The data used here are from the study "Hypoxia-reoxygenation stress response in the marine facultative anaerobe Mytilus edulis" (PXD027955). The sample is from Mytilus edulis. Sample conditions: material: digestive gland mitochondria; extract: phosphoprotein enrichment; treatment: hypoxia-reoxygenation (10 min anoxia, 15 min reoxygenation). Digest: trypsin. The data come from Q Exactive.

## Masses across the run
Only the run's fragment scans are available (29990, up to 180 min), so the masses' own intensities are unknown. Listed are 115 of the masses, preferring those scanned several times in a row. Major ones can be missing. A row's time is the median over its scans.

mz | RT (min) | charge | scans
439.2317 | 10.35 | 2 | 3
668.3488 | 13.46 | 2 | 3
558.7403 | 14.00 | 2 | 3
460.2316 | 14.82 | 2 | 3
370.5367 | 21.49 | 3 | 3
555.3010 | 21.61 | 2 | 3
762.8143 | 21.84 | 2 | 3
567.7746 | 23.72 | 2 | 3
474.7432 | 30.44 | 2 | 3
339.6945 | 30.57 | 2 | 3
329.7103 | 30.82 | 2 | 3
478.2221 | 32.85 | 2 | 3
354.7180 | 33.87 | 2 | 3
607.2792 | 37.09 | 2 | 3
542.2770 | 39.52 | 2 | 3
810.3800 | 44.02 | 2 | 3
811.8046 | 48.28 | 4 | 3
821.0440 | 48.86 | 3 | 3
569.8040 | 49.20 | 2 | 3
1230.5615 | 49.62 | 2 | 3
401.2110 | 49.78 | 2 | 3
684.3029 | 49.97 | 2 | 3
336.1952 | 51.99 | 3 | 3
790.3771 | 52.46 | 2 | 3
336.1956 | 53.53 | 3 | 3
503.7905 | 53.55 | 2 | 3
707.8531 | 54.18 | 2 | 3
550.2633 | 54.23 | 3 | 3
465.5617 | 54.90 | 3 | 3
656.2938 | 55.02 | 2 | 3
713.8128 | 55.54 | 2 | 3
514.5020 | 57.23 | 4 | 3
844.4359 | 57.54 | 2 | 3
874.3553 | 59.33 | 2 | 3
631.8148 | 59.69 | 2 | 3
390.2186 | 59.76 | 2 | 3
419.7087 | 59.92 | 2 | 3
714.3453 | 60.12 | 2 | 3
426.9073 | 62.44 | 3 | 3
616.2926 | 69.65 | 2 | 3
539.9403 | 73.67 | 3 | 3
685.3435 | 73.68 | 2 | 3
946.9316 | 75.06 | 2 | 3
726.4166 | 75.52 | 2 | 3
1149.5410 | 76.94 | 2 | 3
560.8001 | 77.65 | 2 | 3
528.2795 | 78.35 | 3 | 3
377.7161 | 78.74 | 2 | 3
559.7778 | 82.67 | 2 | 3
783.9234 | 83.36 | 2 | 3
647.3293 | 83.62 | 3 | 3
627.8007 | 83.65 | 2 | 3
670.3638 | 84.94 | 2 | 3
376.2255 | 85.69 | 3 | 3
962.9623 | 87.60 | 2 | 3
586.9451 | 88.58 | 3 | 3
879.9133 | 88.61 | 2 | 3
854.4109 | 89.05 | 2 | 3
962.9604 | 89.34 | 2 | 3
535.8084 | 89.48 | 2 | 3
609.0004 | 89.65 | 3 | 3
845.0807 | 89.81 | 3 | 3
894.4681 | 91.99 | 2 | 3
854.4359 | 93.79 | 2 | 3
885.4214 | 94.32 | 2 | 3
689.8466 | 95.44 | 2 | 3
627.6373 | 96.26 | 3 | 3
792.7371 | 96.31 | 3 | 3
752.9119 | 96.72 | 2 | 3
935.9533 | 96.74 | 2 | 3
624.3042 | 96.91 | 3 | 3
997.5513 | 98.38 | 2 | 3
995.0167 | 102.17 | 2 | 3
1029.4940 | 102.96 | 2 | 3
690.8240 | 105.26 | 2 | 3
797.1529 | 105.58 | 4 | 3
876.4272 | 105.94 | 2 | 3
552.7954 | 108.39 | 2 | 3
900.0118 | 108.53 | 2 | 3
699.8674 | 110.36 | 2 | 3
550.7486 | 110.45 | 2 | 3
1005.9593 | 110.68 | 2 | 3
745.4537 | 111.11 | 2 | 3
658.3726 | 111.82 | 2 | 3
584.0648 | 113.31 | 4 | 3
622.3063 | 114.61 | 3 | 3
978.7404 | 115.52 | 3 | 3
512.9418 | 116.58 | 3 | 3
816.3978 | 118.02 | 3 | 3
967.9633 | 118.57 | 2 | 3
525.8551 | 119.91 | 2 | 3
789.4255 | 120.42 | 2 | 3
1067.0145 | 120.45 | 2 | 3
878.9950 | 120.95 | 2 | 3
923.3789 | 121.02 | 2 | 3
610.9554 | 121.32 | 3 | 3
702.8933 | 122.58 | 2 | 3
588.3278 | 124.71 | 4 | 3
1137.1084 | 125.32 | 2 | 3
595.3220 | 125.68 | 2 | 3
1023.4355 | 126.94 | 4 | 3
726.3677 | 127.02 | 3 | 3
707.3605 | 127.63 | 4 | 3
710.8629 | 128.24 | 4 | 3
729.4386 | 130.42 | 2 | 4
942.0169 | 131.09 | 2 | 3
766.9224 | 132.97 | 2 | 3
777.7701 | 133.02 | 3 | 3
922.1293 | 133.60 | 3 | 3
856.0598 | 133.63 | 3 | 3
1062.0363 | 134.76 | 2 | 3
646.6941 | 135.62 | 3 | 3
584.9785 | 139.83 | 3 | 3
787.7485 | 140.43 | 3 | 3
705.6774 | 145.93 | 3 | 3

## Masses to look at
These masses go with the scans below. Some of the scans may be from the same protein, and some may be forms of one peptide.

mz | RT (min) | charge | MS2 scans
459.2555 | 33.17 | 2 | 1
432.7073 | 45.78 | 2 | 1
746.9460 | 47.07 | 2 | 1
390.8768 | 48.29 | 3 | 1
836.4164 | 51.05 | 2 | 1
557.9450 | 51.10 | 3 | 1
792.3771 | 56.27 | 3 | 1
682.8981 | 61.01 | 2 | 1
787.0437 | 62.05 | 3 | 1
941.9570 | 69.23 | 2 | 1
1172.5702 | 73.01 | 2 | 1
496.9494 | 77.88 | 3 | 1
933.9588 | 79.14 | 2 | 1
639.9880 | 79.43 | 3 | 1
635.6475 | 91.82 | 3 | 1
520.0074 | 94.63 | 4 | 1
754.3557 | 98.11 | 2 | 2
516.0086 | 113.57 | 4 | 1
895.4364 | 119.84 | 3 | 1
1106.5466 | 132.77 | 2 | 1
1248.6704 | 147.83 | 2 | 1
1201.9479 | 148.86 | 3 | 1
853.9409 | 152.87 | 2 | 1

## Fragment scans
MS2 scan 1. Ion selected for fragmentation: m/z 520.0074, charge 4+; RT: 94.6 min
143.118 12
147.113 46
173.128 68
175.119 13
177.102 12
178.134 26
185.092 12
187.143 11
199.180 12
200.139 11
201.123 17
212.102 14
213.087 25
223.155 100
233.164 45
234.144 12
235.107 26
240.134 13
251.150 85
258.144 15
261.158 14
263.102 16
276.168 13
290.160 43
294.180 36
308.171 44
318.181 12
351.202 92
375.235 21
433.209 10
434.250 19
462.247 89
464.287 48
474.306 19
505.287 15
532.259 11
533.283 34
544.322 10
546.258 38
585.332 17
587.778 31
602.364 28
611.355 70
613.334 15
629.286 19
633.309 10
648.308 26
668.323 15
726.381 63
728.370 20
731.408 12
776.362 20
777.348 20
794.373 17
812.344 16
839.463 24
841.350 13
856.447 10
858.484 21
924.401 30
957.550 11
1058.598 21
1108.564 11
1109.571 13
First choice: HIGPGADEKGEM(+15.99)LDFLGFK (prob. 0.99)
Fragment matches: y1+ = 147.113, int. GPG = 212.102, a2+ = 223.155, int. FL-CO = 233.164, int. DF-CO = 235.107, int. EK-H2O = 240.134, b2+ = 251.150, int. EK = 258.144, int. FL = 261.158, int. DF = 263.102, y2-H2O+ = 276.168, b3-H2O+ = 290.160, y2+ = 294.180, b3+ = 308.171, int. FLG = 318.181, y3+ = 351.202, int. DFLG = 433.209, a5+ = 434.250, b5+ = 462.247, y4+ = 464.287, a6+ = 505.287, b6+ = 533.283, b11++ = 546.258, y5+ = 611.355, b7+ = 648.308, y6+ = 726.381, b8+ = 777.348, y7+ = 839.463, y10-CH4SO+ = 1108.564, y10-CH4SO+ isotope = 1109.571

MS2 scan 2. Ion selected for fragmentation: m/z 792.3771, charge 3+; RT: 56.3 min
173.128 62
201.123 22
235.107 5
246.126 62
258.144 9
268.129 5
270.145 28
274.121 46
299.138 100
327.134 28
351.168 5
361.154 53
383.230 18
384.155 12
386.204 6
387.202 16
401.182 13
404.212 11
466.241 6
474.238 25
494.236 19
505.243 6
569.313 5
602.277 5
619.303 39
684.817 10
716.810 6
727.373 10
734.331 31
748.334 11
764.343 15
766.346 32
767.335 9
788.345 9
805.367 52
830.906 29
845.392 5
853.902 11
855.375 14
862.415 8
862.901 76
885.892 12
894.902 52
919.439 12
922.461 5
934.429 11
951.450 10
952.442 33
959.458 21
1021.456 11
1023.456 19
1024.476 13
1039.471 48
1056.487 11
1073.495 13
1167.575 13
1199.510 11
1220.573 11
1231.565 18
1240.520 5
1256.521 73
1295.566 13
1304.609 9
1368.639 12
First choice: TVC(+57.02)LIPTSAHGTNPASAQM(+15.99)AGM(+15.99)K (prob. 0.90)
Fragment matches: a2+ = 173.128, b2+ = 201.123, y3+ = 351.168, b3+ = 361.154, int. C(+57.02)LI = 387.202, b4+ = 474.238, int. PTSAH = 494.236, y5-CH4SO+ = 505.243, b5-H2O+ = 569.313, y14-CH4SO++ = 684.817, y14++ = 716.810, b17-H2O++ = 830.906, y8+ = 855.375, y18-CH4SO++ = 862.901, y18-H2O++ = 885.892, y18++ = 894.902, y19-CH4SO++ = 919.439, y19++ = 951.450, y10-CH4SO+ = 959.458, y10+ = 1023.456, y11-CH4SO+ = 1073.495, y13-CH4SO+ = 1231.565, y13+ = 1295.566
Probable second peptide in the scan: YYGC(+57.02)SFADSQQEK/2 at m/z 791.83, with b2+ = 327.134, b3+ = 384.155, y3+ = 404.212, y5+ = 619.303, y6+ = 734.331, y7+ = 805.367, y9+ = 1039.471, y11+ = 1256.521

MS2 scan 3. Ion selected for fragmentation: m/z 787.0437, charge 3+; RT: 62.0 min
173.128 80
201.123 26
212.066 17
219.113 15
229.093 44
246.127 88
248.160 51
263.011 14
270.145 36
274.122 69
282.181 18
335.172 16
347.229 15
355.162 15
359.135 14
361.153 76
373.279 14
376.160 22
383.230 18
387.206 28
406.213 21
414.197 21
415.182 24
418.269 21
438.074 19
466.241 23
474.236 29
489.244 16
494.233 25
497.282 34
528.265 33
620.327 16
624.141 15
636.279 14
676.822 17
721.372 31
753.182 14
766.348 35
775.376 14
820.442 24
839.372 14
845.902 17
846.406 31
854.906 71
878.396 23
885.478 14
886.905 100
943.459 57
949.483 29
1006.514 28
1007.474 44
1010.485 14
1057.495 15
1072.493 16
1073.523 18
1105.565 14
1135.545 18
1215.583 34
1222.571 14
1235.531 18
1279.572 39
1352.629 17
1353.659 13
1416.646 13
Compared with scan 2, this peptide measures about 16.00 Da lighter. Recurring here: scan 2's b2+, b3+ and b4+. Shifted by that mass, divided by the ion's charge: that scan's y3+ to 335.172, y8+ to 839.372, y10+ to 1007.474, y13+ to 1279.572, y18++ to 886.905.
First choice: TVC(+57.02)LIPTSAHGTNPASAQM(+15.99)AGMK (prob. 0.99)
Fragment matches: a2+ = 173.128, b2+ = 201.123, y3+ = 335.172, b3+ = 361.153, int. C(+57.02)LI = 387.206, y4+ = 406.213, b4+ = 474.236, int. PTSAH = 494.233, b13++ = 676.822, y8-CH4SO+ = 775.376, y8+ = 839.372, y18-CH4SO++ = 854.906, y18-NH3++ = 878.396, y18++ = 886.905, y19++ = 943.459, y10+ = 1007.474, y13-CH4SO+ = 1215.583, y12+ = 1222.571, y13+ = 1279.572, y14-CH4SO+ = 1352.629, y14+ = 1416.646

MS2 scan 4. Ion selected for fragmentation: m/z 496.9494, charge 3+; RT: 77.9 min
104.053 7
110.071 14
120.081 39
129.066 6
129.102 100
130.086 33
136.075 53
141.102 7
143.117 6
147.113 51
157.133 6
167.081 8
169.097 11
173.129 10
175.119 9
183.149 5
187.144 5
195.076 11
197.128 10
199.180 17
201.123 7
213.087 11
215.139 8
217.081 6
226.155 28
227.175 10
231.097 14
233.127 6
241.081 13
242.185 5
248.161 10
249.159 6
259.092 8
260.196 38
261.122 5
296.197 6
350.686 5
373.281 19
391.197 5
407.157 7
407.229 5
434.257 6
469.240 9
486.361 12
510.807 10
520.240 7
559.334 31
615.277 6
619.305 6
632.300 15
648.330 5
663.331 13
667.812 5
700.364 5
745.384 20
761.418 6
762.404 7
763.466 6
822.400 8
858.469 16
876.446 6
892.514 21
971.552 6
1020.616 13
First choice: EELPKENYIILK (prob. 0.99)
Fragment matches: y1-H2O+ = 129.102, y1-NH3+ = 130.086, Y immonium = 136.075, y1+ = 147.113, y3++ = 187.144, a2+ = 231.097, b2-H2O+ = 241.081, y2-H2O+ = 242.185, b2+ = 259.092, y2+ = 260.196, y3+ = 373.281, int. NYI = 391.197, int. ENY = 407.157, int. PKEN = 469.240, y4+ = 486.361, y8++ = 510.807, int. ENYI = 520.240, y9++ = 559.334, int. PKENY = 632.300, int. PKENYI = 745.384, y6+ = 763.466, b7-H2O+ = 822.400, y7+ = 892.514, y8+ = 1020.616

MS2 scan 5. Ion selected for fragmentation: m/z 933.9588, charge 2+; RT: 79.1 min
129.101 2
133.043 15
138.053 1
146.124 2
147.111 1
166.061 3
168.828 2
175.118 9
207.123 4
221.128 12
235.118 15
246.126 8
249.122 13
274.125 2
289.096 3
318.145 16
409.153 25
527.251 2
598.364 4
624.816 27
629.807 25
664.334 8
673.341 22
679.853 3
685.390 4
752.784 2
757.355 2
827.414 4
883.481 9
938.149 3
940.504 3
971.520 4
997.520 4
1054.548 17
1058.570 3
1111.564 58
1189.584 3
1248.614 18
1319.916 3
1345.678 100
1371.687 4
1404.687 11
First choice: TFC(+57.02)IPHGGGGPGMGPIGVR (prob. 0.99)
Fragment matches: C(cam) immonium = 133.043, y1+ = 175.118, int. PH-CO = 207.123, a2+ = 221.128, int. PH = 235.118, b2+ = 249.122, b3+ = 409.153, y6+ = 598.364, y14++ = 624.816, y15++ = 673.341, y9+ = 883.481, y10+ = 940.504, y11+ = 997.520, y12+ = 1054.548, y13+ = 1111.564, y14+ = 1248.614, y15+ = 1345.678

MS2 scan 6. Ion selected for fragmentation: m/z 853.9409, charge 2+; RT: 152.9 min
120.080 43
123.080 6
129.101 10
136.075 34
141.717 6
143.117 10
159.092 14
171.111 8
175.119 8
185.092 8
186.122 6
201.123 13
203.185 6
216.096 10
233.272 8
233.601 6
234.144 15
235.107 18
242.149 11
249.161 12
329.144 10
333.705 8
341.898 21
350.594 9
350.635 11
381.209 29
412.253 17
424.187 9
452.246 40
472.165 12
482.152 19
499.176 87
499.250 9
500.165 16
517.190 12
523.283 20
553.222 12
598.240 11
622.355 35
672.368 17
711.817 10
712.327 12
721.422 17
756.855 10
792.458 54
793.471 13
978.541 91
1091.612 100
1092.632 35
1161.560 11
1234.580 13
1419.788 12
First choice: EGTNDVLWAVVAAFSK (prob. 0.99)
Fragment matches: F immonium = 120.080, y1-H2O+ = 129.101, int. AV-CO = 143.117, W immonium = 159.092, int. AV = 171.111, int. TN = 216.096, y2+ = 234.144, int. FS = 235.107, int. VAA = 242.149, int. NDV = 329.144, y3+ = 381.209, y4+ = 452.246, b5-H2O+ = 499.176, b5-NH3+ = 500.165, b5+ = 517.190, y5+ = 523.283, b6-H2O+ = 598.240, y6+ = 622.355, b7-NH3+ = 712.327, y7+ = 721.422, y8+ = 792.458, y9+ = 978.541, y10+ = 1091.612, y13+ = 1419.788

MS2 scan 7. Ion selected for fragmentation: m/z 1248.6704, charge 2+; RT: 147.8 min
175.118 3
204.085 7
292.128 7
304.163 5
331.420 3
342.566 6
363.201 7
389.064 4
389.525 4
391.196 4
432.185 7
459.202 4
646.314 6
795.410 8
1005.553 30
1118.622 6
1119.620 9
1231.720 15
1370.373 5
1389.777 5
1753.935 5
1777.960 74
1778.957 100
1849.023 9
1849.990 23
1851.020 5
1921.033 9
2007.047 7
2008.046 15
First choice: SFGVVSAAPFGSSAILPISWAYIR (prob. 0.90)
Fragment matches: y1+ = 175.118, b3+ = 292.128, int. FGV = 304.163, a4+ = 363.201, b4+ = 391.196, y6+ = 795.410, y8+ = 1005.553, y9+ = 1118.622, y9+ isotope = 1119.620, y10+ = 1231.720, y12+ = 1389.777, y16+ = 1777.960, y16+ isotope = 1778.957, y17+ = 1849.023, y19+ = 2007.047, y19+ isotope = 2008.046

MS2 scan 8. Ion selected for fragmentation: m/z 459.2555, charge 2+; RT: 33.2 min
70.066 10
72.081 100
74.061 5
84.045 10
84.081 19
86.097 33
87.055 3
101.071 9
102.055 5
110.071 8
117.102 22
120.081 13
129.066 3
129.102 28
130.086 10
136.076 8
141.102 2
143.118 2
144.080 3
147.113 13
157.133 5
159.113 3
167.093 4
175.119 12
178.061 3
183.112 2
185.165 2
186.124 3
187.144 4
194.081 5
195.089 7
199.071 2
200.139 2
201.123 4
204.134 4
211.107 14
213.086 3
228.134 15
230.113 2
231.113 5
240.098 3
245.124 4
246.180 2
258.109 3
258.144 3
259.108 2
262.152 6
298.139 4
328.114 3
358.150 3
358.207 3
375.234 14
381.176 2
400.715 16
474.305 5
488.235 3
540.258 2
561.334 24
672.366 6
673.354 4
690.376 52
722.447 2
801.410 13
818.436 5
First choice: VQESVLSR (prob. 0.99)
Fragment matches: V immonium = 72.081, E-H2O immonium = 84.045, L/I immonium = 86.097, Q immonium = 101.071, E immonium = 102.055, y1+ = 175.119, int. LS-H2O = 183.112, a2+ = 200.139, int. LS = 201.123, b2-NH3+ = 211.107, b2+ = 228.134, int. QE-CO = 230.113, int. QE-H2O = 240.098, y2-NH3+ = 245.124, int. QE = 258.109, y2+ = 262.152, y3-NH3+ = 358.207, y3+ = 375.234, y7-H2O++ = 400.715, y4+ = 474.305, y5+ = 561.334, y6-H2O+ = 672.366, y6-NH3+ = 673.354, y6+ = 690.376, y7-NH3+ = 801.410, y7+ = 818.436

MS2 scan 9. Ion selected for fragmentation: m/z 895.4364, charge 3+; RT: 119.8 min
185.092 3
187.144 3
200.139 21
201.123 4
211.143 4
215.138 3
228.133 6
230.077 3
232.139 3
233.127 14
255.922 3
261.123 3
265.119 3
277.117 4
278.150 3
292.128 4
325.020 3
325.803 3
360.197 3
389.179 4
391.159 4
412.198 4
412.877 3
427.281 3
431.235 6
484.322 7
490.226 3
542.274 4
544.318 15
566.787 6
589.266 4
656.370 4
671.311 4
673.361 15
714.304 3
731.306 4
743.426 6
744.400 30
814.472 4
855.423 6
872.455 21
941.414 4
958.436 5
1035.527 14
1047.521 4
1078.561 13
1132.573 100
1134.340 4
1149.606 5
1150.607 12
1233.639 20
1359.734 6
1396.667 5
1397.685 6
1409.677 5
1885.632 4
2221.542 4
First choice: NIFENPGWTTQYTPYQAELAQGR (prob. 0.90)
Fragment matches: a2+ = 200.139, b2+ = 228.133, y2+ = 232.139, int. PY-CO = 233.127, int. PY = 261.123, int. YT = 265.119, int. FE = 277.117, int. QY = 292.128, y3+ = 360.197, int. WTT = 389.179, int. FEN = 391.159, y4+ = 431.235, int. QYTP = 490.226, y5+ = 544.318, y10++ = 566.787, int. PGWTTQ = 671.311, y6+ = 673.361, y7+ = 744.400, y8-NH3+ = 855.423, y8+ = 872.455, b8-NH3+ = 941.414, b8+ = 958.436, y9+ = 1035.527, y10+ = 1132.573, y12+ = 1396.667

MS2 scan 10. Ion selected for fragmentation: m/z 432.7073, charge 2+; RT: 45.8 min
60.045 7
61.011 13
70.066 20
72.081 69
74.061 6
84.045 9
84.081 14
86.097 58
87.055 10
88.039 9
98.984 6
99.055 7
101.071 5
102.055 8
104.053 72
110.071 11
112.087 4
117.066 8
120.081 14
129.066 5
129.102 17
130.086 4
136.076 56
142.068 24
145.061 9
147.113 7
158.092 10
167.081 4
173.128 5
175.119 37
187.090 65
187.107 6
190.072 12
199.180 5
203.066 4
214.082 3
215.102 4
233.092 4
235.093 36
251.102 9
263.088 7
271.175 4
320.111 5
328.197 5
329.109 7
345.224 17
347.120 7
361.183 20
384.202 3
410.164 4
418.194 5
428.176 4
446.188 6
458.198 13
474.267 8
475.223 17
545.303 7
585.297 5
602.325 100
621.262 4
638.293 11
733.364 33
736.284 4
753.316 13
First choice: MMGAEGLR (prob. 0.99)
Fragment matches: E-H2O immonium = 84.045, L/I immonium = 86.097, int. GA-CO = 101.071, E immonium = 102.055, M immonium = 104.053, R-NH3 immonium = 112.087, int. GA = 129.066, y1-NH3+ = 158.092, y1+ = 175.119, a2+ = 235.093, b2+ = 263.088, y2-NH3+ = 271.175, b3+ = 320.111, y3-NH3+ = 328.197, y3+ = 345.224, y4+ = 474.267, y5+ = 545.303, y6-NH3+ = 585.297, y6+ = 602.325, y7+ = 733.364

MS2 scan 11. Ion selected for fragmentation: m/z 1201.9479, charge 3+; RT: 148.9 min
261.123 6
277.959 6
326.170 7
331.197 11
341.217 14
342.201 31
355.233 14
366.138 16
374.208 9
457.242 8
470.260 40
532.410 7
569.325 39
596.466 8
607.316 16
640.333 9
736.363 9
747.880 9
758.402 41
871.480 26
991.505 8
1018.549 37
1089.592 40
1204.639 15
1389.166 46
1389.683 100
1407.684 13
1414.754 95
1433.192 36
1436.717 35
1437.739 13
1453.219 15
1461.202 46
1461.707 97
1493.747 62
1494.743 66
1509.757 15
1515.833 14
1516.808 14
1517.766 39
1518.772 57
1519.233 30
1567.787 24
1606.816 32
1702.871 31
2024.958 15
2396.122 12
First choice: unassigned

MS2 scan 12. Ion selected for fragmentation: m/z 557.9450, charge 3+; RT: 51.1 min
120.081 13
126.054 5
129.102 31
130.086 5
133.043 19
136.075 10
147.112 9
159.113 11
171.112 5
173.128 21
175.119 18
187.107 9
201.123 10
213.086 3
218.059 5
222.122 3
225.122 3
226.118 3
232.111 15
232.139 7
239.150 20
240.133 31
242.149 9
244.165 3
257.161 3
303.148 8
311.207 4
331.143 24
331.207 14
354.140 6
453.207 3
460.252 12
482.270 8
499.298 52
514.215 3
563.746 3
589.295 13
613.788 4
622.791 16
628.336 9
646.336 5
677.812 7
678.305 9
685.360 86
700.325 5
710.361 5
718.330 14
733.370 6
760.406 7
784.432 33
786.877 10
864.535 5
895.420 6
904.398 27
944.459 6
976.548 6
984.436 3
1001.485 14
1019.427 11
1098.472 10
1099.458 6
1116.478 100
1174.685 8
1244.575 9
First choice: VSIQKPDGEEEEVGR (prob. 0.99)
Fragment matches: a2+ = 159.113, y1+ = 175.119, b2+ = 187.107, y2+ = 232.139, y3+ = 331.207, y4+ = 460.252, y5+ = 589.295, y11-H2O++ = 613.788, y11++ = 622.791, y12-H2O++ = 677.812, y12-NH3++ = 678.305, y6-H2O+ = 700.325, y6+ = 718.330, y14++ = 786.877, y8+ = 904.398, y9+ = 1019.427, y10-H2O+ = 1098.472, y10-NH3+ = 1099.458, y10+ = 1116.478, y11+ = 1244.575

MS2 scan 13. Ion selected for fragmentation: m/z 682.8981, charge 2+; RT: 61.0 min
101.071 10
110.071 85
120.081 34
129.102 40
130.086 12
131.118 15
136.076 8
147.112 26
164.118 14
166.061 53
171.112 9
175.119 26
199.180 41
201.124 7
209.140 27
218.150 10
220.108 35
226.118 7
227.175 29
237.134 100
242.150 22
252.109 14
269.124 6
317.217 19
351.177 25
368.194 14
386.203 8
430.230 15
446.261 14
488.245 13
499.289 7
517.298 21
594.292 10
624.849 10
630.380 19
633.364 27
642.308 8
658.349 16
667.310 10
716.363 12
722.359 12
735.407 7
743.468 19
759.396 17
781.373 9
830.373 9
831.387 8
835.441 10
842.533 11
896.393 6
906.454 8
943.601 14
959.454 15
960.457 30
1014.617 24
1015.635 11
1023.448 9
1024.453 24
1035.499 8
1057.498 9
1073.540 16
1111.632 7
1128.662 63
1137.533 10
First choice: VHNATVILAEGLK (prob. 0.99)
Fragment matches: H immonium = 110.071, y1-H2O+ = 129.102, y1-NH3+ = 130.086, y1+ = 147.112, int. GL = 171.112, int. IL-CO = 199.180, int. TV = 201.124, a2+ = 209.140, int. IL = 227.175, b2+ = 237.134, int. HN = 252.109, y3+ = 317.217, b3+ = 351.177, int. NATV = 386.203, y4+ = 446.261, y5-H2O+ = 499.289, y5+ = 517.298, y12-NH3++ = 624.849, y6+ = 630.380, y12++ = 633.364, b7+ = 735.407, y7+ = 743.468, y8+ = 842.533, y10+ = 1014.617, y11-NH3+ = 1111.632, y11+ = 1128.662

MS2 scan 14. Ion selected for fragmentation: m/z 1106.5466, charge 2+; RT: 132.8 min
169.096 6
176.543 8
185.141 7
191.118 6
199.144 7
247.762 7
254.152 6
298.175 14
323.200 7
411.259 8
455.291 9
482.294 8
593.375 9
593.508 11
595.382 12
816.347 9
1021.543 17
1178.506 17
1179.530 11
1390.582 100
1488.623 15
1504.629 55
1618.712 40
First choice: APSLLLLNPDQSFNC(+57.02)FGYR (prob. 0.85) or APSILLLNPDQSFNC(+57.02)FGYR (prob. 0.05)
Leucine and isoleucine cannot be told apart here.
Fragment matches for the first candidate: b2+ = 169.096, int. PSL = 298.175, int. PSLL = 411.259, b5+ = 482.294, b6+ = 595.382, y6+ = 816.347, y9+ = 1178.506, y11+ = 1390.582, y12+ = 1504.629

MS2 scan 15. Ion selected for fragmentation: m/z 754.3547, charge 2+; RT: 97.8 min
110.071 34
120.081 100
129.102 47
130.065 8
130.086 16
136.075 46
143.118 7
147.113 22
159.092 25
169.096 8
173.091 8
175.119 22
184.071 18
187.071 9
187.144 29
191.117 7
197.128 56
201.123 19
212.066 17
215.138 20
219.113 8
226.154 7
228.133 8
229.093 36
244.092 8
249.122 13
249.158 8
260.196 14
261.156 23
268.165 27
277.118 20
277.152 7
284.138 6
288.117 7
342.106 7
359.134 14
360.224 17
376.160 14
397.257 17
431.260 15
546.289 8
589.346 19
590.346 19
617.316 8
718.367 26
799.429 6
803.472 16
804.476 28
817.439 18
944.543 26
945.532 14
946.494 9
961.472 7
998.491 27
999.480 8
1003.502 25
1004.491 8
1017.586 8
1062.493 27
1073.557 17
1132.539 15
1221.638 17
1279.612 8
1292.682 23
First choice: none found

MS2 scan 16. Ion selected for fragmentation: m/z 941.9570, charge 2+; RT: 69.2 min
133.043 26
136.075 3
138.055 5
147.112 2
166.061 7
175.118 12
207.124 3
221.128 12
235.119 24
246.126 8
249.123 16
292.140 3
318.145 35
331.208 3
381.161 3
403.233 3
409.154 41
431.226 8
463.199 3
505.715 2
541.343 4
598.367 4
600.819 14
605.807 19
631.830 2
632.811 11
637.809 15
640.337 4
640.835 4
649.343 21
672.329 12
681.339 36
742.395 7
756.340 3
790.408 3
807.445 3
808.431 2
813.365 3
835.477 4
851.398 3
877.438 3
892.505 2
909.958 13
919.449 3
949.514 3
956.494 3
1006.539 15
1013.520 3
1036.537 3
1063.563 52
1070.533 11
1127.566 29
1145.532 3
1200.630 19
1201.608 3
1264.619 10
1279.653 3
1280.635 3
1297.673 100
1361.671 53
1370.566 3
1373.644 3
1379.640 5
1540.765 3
Against scan 5, the neutral mass is about 16.00 Da heavier. The peaks in common include that scan's b2+, b3+, y1+ and y6+. Moved by the same mass: that scan's y10+ to 956.494, y11+ to 1013.520, y12+ to 1070.533, y13+ to 1127.566, y14+ to 1264.619.
First choice: TFC(+57.02)IPHGGGGPGM(+15.99)GPIGVR (prob. 0.99)
Fragment matches: C(cam) immonium = 133.043, y1+ = 175.118, a2+ = 221.128, b2+ = 249.123, int. PHG = 292.140, y3+ = 331.208, a3+ = 381.161, b3+ = 409.154, y5+ = 541.343, y6+ = 598.367, y14++ = 632.811, y15-CH4SO++ = 649.343, y15++ = 681.339, b6+ = 756.340, b7+ = 813.365, y9-CH4SO+ = 835.477, prec-CH4SO++ = 909.958, y11-CH4SO+ = 949.514, y10+ = 956.494, y12-CH4SO+ = 1006.539, y11+ = 1013.520, y13-CH4SO+ = 1063.563, y12+ = 1070.533, y13+ = 1127.566, y14+ = 1264.619, y15-CH4SO+ = 1297.673, y15+ = 1361.671

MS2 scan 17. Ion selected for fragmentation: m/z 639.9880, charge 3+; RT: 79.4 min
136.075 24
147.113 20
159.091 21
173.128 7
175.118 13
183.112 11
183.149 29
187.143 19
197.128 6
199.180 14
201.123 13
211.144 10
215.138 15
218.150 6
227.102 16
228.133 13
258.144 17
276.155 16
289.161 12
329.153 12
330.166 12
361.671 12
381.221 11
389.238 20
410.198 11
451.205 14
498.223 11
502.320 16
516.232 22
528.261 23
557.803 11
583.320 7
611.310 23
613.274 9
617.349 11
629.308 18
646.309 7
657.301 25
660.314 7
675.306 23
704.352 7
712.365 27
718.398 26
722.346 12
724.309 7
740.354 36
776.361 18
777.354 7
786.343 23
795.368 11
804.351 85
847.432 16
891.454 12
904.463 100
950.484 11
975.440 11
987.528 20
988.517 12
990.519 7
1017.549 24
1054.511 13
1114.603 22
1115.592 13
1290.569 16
First choice: ELRM(+15.99)EEPLGETDLIEK (prob. 0.99)
Fragment matches: y1+ = 147.113, int. PL-CO = 183.149, int. PL = 211.144, a2+ = 215.138, int. EP = 227.102, y2-H2O+ = 258.144, y2+ = 276.155, b5-H2O++ = 329.153, int. TDL = 330.166, b3-H2O+ = 381.221, y3+ = 389.238, b7++ = 451.205, y4+ = 502.320, b4-H2O+ = 528.261, y10++ = 557.803, b5-CH4SO+ = 611.310, y5+ = 617.349, b5-H2O+ = 657.301, b5+ = 675.306, y6+ = 718.398, b6-CH4SO+ = 740.354, a6+ = 776.361, b6-H2O+ = 786.343, b6+ = 804.351, y7+ = 847.432, y8+ = 904.463, y9+ = 1017.549, y10+ = 1114.603

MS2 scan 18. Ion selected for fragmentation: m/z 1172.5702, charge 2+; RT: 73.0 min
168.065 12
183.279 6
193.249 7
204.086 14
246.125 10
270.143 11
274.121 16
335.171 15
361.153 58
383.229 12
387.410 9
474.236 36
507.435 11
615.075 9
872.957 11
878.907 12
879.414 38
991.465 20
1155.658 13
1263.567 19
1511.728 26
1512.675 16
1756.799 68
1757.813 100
First choice: TVC(+57.02)LIPTSAHGTNPASAQMAGMK with an M+1 precursor (prob. 0.90)
Fragment matches: int. C(+57.02)L-CO = 246.125, int. C(+57.02)L = 274.121, y3+ = 335.171, b3+ = 361.153, b4+ = 474.236, y18++ = 878.907, y18++ isotope = 879.414, y10+ = 991.465, y13+ = 1263.567, y18+ = 1756.799, y18+ isotope = 1757.813

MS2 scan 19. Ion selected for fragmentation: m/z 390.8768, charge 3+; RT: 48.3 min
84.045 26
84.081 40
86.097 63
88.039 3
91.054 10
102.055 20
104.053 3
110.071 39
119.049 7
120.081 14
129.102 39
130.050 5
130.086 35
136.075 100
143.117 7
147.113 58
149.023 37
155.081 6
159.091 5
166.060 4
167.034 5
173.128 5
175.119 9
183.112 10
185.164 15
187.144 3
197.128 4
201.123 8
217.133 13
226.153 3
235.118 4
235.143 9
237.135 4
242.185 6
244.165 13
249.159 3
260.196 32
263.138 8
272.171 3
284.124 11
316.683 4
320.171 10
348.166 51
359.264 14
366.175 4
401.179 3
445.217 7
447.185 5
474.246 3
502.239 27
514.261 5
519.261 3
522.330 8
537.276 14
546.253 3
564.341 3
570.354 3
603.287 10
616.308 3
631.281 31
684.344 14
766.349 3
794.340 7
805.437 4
First choice: EVHPGEYVIK (prob. 0.99)
Fragment matches: E-H2O immonium = 84.045, K-NH3 immonium = 84.081, L/I immonium = 86.097, a1+ = 102.055, H immonium = 110.071, y1-H2O+ = 129.102, y1-NH3+ = 130.086, Y immonium = 136.075, y1+ = 147.113, int. PG = 155.081, a2+ = 201.123, int. HP = 235.118, int. YV-CO = 235.143, int. VH = 237.135, y2-H2O+ = 242.185, y2+ = 260.196, int. YV = 263.138, int. PGE = 284.124, b3-H2O+ = 348.166, y3+ = 359.264, b3+ = 366.175, b4-H2O+ = 445.217, int. PGEY = 447.185, b5-H2O+ = 502.239, y4+ = 522.330, int. PGEYV = 546.253, b6-H2O+ = 631.281, b7-H2O+ = 794.340, y7+ = 805.437

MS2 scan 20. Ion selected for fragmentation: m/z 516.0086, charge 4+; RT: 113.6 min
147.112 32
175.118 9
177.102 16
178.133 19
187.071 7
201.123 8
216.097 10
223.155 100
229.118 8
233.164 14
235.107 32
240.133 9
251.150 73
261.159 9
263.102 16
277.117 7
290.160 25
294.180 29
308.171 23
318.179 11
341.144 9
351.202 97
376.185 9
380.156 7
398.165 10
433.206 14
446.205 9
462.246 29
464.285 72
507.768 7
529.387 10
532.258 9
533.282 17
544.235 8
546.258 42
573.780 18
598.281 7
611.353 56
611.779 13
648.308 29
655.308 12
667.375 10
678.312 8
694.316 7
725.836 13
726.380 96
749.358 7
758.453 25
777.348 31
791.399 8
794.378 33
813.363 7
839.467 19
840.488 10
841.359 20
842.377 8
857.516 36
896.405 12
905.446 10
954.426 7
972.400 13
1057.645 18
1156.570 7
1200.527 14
Relative to scan 1, the neutral mass is about 16.00 Da lighter. Shared peaks include scan 1's b11++, y1+, y2+, y3+, y4+, y5+, y6+ and y7+.
First choice: HIGPGADEKGEMLDFLGFK (prob. 0.99)
Fragment matches: y1+ = 147.112, int. AD = 187.071, int. LD-CO = 201.123, a2+ = 223.155, int. LD = 229.118, int. FL-CO = 233.164, int. DF-CO = 235.107, b2+ = 251.150, int. FL = 261.159, int. DF = 263.102, b3-H2O+ = 290.160, y2+ = 294.180, b3+ = 308.171, int. FLG = 318.179, int. PGAD = 341.144, y3+ = 351.202, int. LDF = 376.185, int. DFLG = 433.206, int. KGEM = 446.205, b5+ = 462.246, y4+ = 464.285, b6+ = 533.282, b11++ = 546.258, int. PGADEK = 598.281, y5+ = 611.353, b12++ = 611.779, b7+ = 648.308, b14++ = 725.836, y6+ = 726.380, a8+ = 749.358, b8+ = 777.348, y7+ = 839.467, b9+ = 905.446, y10+ = 1156.570

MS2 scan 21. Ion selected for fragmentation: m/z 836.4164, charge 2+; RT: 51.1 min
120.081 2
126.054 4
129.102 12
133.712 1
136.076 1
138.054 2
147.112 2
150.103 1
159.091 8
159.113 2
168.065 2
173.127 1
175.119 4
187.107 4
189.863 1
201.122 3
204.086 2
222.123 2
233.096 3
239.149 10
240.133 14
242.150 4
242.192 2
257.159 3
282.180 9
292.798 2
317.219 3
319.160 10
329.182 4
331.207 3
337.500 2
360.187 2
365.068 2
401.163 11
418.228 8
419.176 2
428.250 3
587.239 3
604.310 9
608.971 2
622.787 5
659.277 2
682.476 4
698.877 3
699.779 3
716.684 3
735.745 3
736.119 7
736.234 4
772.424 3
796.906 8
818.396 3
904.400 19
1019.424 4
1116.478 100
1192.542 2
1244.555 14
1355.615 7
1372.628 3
Same neutral mass as scan 12, at another charge and at about the same time. Shared peaks include scan 12's b2+, y1+, y3+, y8+, y9+, y10+, y11+ and y11++.
First choice: VSIQKPDGEEEEVGR (prob. 0.99)
Fragment matches: a2+ = 159.113, int. SI-CO = 173.127, y1+ = 175.119, b2+ = 187.107, int. SI = 201.122, int. IQ = 242.150, int. QK = 257.159, b3-H2O+ = 282.180, int. SIQ = 329.182, y3+ = 331.207, b4+ = 428.250, y11++ = 622.787, y8+ = 904.400, y9+ = 1019.424, y10+ = 1116.478, y11+ = 1244.555, y12-NH3+ = 1355.615, y12+ = 1372.628

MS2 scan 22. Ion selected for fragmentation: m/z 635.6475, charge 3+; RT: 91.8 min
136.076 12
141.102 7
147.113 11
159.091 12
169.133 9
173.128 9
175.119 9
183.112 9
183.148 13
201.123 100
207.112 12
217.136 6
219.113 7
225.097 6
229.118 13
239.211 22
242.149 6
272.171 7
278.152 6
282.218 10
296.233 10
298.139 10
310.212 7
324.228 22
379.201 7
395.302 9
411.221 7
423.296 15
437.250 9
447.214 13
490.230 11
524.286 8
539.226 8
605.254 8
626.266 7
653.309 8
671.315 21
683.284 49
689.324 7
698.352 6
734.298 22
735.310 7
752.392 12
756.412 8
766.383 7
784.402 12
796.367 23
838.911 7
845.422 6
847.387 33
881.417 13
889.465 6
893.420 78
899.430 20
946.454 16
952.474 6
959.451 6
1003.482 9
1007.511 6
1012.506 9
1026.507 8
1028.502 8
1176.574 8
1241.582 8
First choice: DLSLVHSM(+15.99)IPLGSC(+57.02)TMK (prob. 0.99)
Fragment matches: y1+ = 147.113, a2+ = 201.123, int. HS = 225.097, b2+ = 229.118, y2+ = 278.152, b3-H2O+ = 298.139, int. IPL = 324.228, y3+ = 379.201, b4-H2O+ = 411.221, int. SLVH = 437.250, y8++ = 447.214, y4+ = 539.226, y5+ = 626.266, y6+ = 683.284, y12++ = 689.324, b7+ = 752.392, y7+ = 796.367, y15++ = 838.911, b8-H2O+ = 881.417, y8+ = 893.420, b8+ = 899.430, b9+ = 1012.506, y11-CH4SO+ = 1176.574

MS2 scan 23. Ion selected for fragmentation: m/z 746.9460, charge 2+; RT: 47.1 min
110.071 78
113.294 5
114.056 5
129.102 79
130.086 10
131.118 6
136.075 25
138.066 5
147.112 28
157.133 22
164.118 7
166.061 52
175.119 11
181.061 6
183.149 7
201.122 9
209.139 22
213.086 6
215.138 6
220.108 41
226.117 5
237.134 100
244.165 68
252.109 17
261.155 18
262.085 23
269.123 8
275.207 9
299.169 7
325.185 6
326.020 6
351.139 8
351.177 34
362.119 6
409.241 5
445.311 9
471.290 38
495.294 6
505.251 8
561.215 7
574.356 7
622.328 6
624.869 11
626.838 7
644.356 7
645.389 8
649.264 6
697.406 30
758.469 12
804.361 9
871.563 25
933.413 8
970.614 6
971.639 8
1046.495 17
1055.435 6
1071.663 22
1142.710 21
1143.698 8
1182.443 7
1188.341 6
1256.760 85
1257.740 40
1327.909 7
Relative to scan 13, the neutral mass is about 128.10 Da heavier. The peaks in common include scan 13's b2+, b3+ and y1+. Moved by the same mass: that scan's y3+ to 445.311 (y4+ here), y4+ to 574.356 (y5+ here), y5+ to 645.389 (y6+ here), y6+ to 758.469 (y7+ here), y7+ to 871.563 (y8+ here).
First choice: VHNATVILAEGLKK (prob. 0.99)
Fragment matches: H immonium = 110.071, y1-H2O+ = 129.102, y1-NH3+ = 130.086, y1+ = 147.112, int. TV = 201.122, a2+ = 209.139, b2+ = 237.134, int. HN = 252.109, y2+ = 275.207, b3+ = 351.177, y4+ = 445.311, b5-H2O+ = 505.251, y5+ = 574.356, b6+ = 622.328, y6+ = 645.389, y13++ = 697.406, y7+ = 758.469, y8+ = 871.563, y9+ = 970.614, y10+ = 1071.663, y11+ = 1142.710, y12+ = 1256.760

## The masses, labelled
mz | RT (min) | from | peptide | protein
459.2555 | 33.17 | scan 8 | VQESVLSR | GOLPH3 (A0A8S3SVT6)
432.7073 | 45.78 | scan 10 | MMGAEGLR | Glycine cleavage system P protein (A0A8S3R8L1)
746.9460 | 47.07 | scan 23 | VHNATVILAEGLKK | Glycine cleavage system P protein (A0A8S3R8L1)
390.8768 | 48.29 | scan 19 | EVHPGEYVIK | PRKAR (A0A8S3T1H3)
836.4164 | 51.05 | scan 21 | VSIQKPDGEEEEVGR | PRKAR (A0A8S3T1H3)
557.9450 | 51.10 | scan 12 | VSIQKPDGEEEEVGR | PRKAR (A0A8S3T1H3)
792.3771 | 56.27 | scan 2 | TVC(+57.02)LIPTSAHGTNPASAQM(+15.99)AGM(+15.99)K | Glycine cleavage system P protein (A0A8S3R8L1)
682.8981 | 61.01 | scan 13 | VHNATVILAEGLK | Glycine cleavage system P protein (A0A8S3R8L1)
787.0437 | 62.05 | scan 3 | TVC(+57.02)LIPTSAHGTNPASAQM(+15.99)AGMK | Glycine cleavage system P protein (A0A8S3R8L1)
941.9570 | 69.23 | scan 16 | TFC(+57.02)IPHGGGGPGM(+15.99)GPIGVR | Glycine cleavage system P protein (A0A8S3R8L1)
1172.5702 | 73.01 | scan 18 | TVC(+57.02)LIPTSAHGTNPASAQMAGMK with an M+1 precursor | Glycine cleavage system P protein (A0A8S3R8L1)
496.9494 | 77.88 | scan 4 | EELPKENYIILK | Rho GTPase-activating protein 1,Rho GTPase-activating protein 68F,Rho GTPase-activating protein 8 (A0A8S3PZ14)
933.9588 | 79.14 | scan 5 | TFC(+57.02)IPHGGGGPGMGPIGVR | Glycine cleavage system P protein (A0A8S3R8L1)
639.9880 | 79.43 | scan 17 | ELRM(+15.99)EEPLGETDLIEK | Glycine cleavage system P protein (A0A8S3R8L1)
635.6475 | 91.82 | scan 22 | DLSLVHSM(+15.99)IPLGSC(+57.02)TMK | Glycine cleavage system P protein (A0A8S3R8L1)
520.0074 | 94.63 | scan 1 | HIGPGADEKGEM(+15.99)LDFLGFK | Glycine cleavage system P protein (A0A8S3R8L1)
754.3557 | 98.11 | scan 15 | not assigned | -
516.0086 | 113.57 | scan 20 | HIGPGADEKGEMLDFLGFK | Glycine cleavage system P protein (A0A8S3R8L1)
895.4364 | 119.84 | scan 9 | NIFENPGWTTQYTPYQAELAQGR | Glycine cleavage system P protein (A0A8S3R8L1)
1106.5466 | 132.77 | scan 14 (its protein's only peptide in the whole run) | APSLLLLNPDQSFNC(+57.02)FGYR | COR domain-containing protein (A0A8S3UST5) (rests on one peptide)
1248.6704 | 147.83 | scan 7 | SFGVVSAAPFGSSAILPISWAYIR | Glycine cleavage system P protein (A0A8S3R8L1)
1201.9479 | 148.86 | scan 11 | not assigned | -
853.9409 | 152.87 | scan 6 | EGTNDVLWAVVAAFSK | GOLPH3 (A0A8S3SVT6)

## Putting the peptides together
- Scans 1, 2, 3, 5, 7, 9, 10, 13, 16, 17, 18, 20, 22 and 23: 10 peptides of Glycine cleavage system P protein (MEDL_18607, A0A8S3R8L1). These scans cover residues 49-67, 86-101, 132-154, 393-406, 528-544, 625-647, 738-756 and 781-812 of its 973 residues.
- Scans 6 and 8: 2 peptides of GOLPH3 (MEDL_38802, A0A8S3SVT6). These scans cover residues 205-212 and 271-286 of its 286 residues.
- Scans 12, 19 and 21: 2 peptides of PRKAR (MEDL_40463, A0A8S3T1H3). These scans cover residues 140-149 and 288-302 of its 335 residues.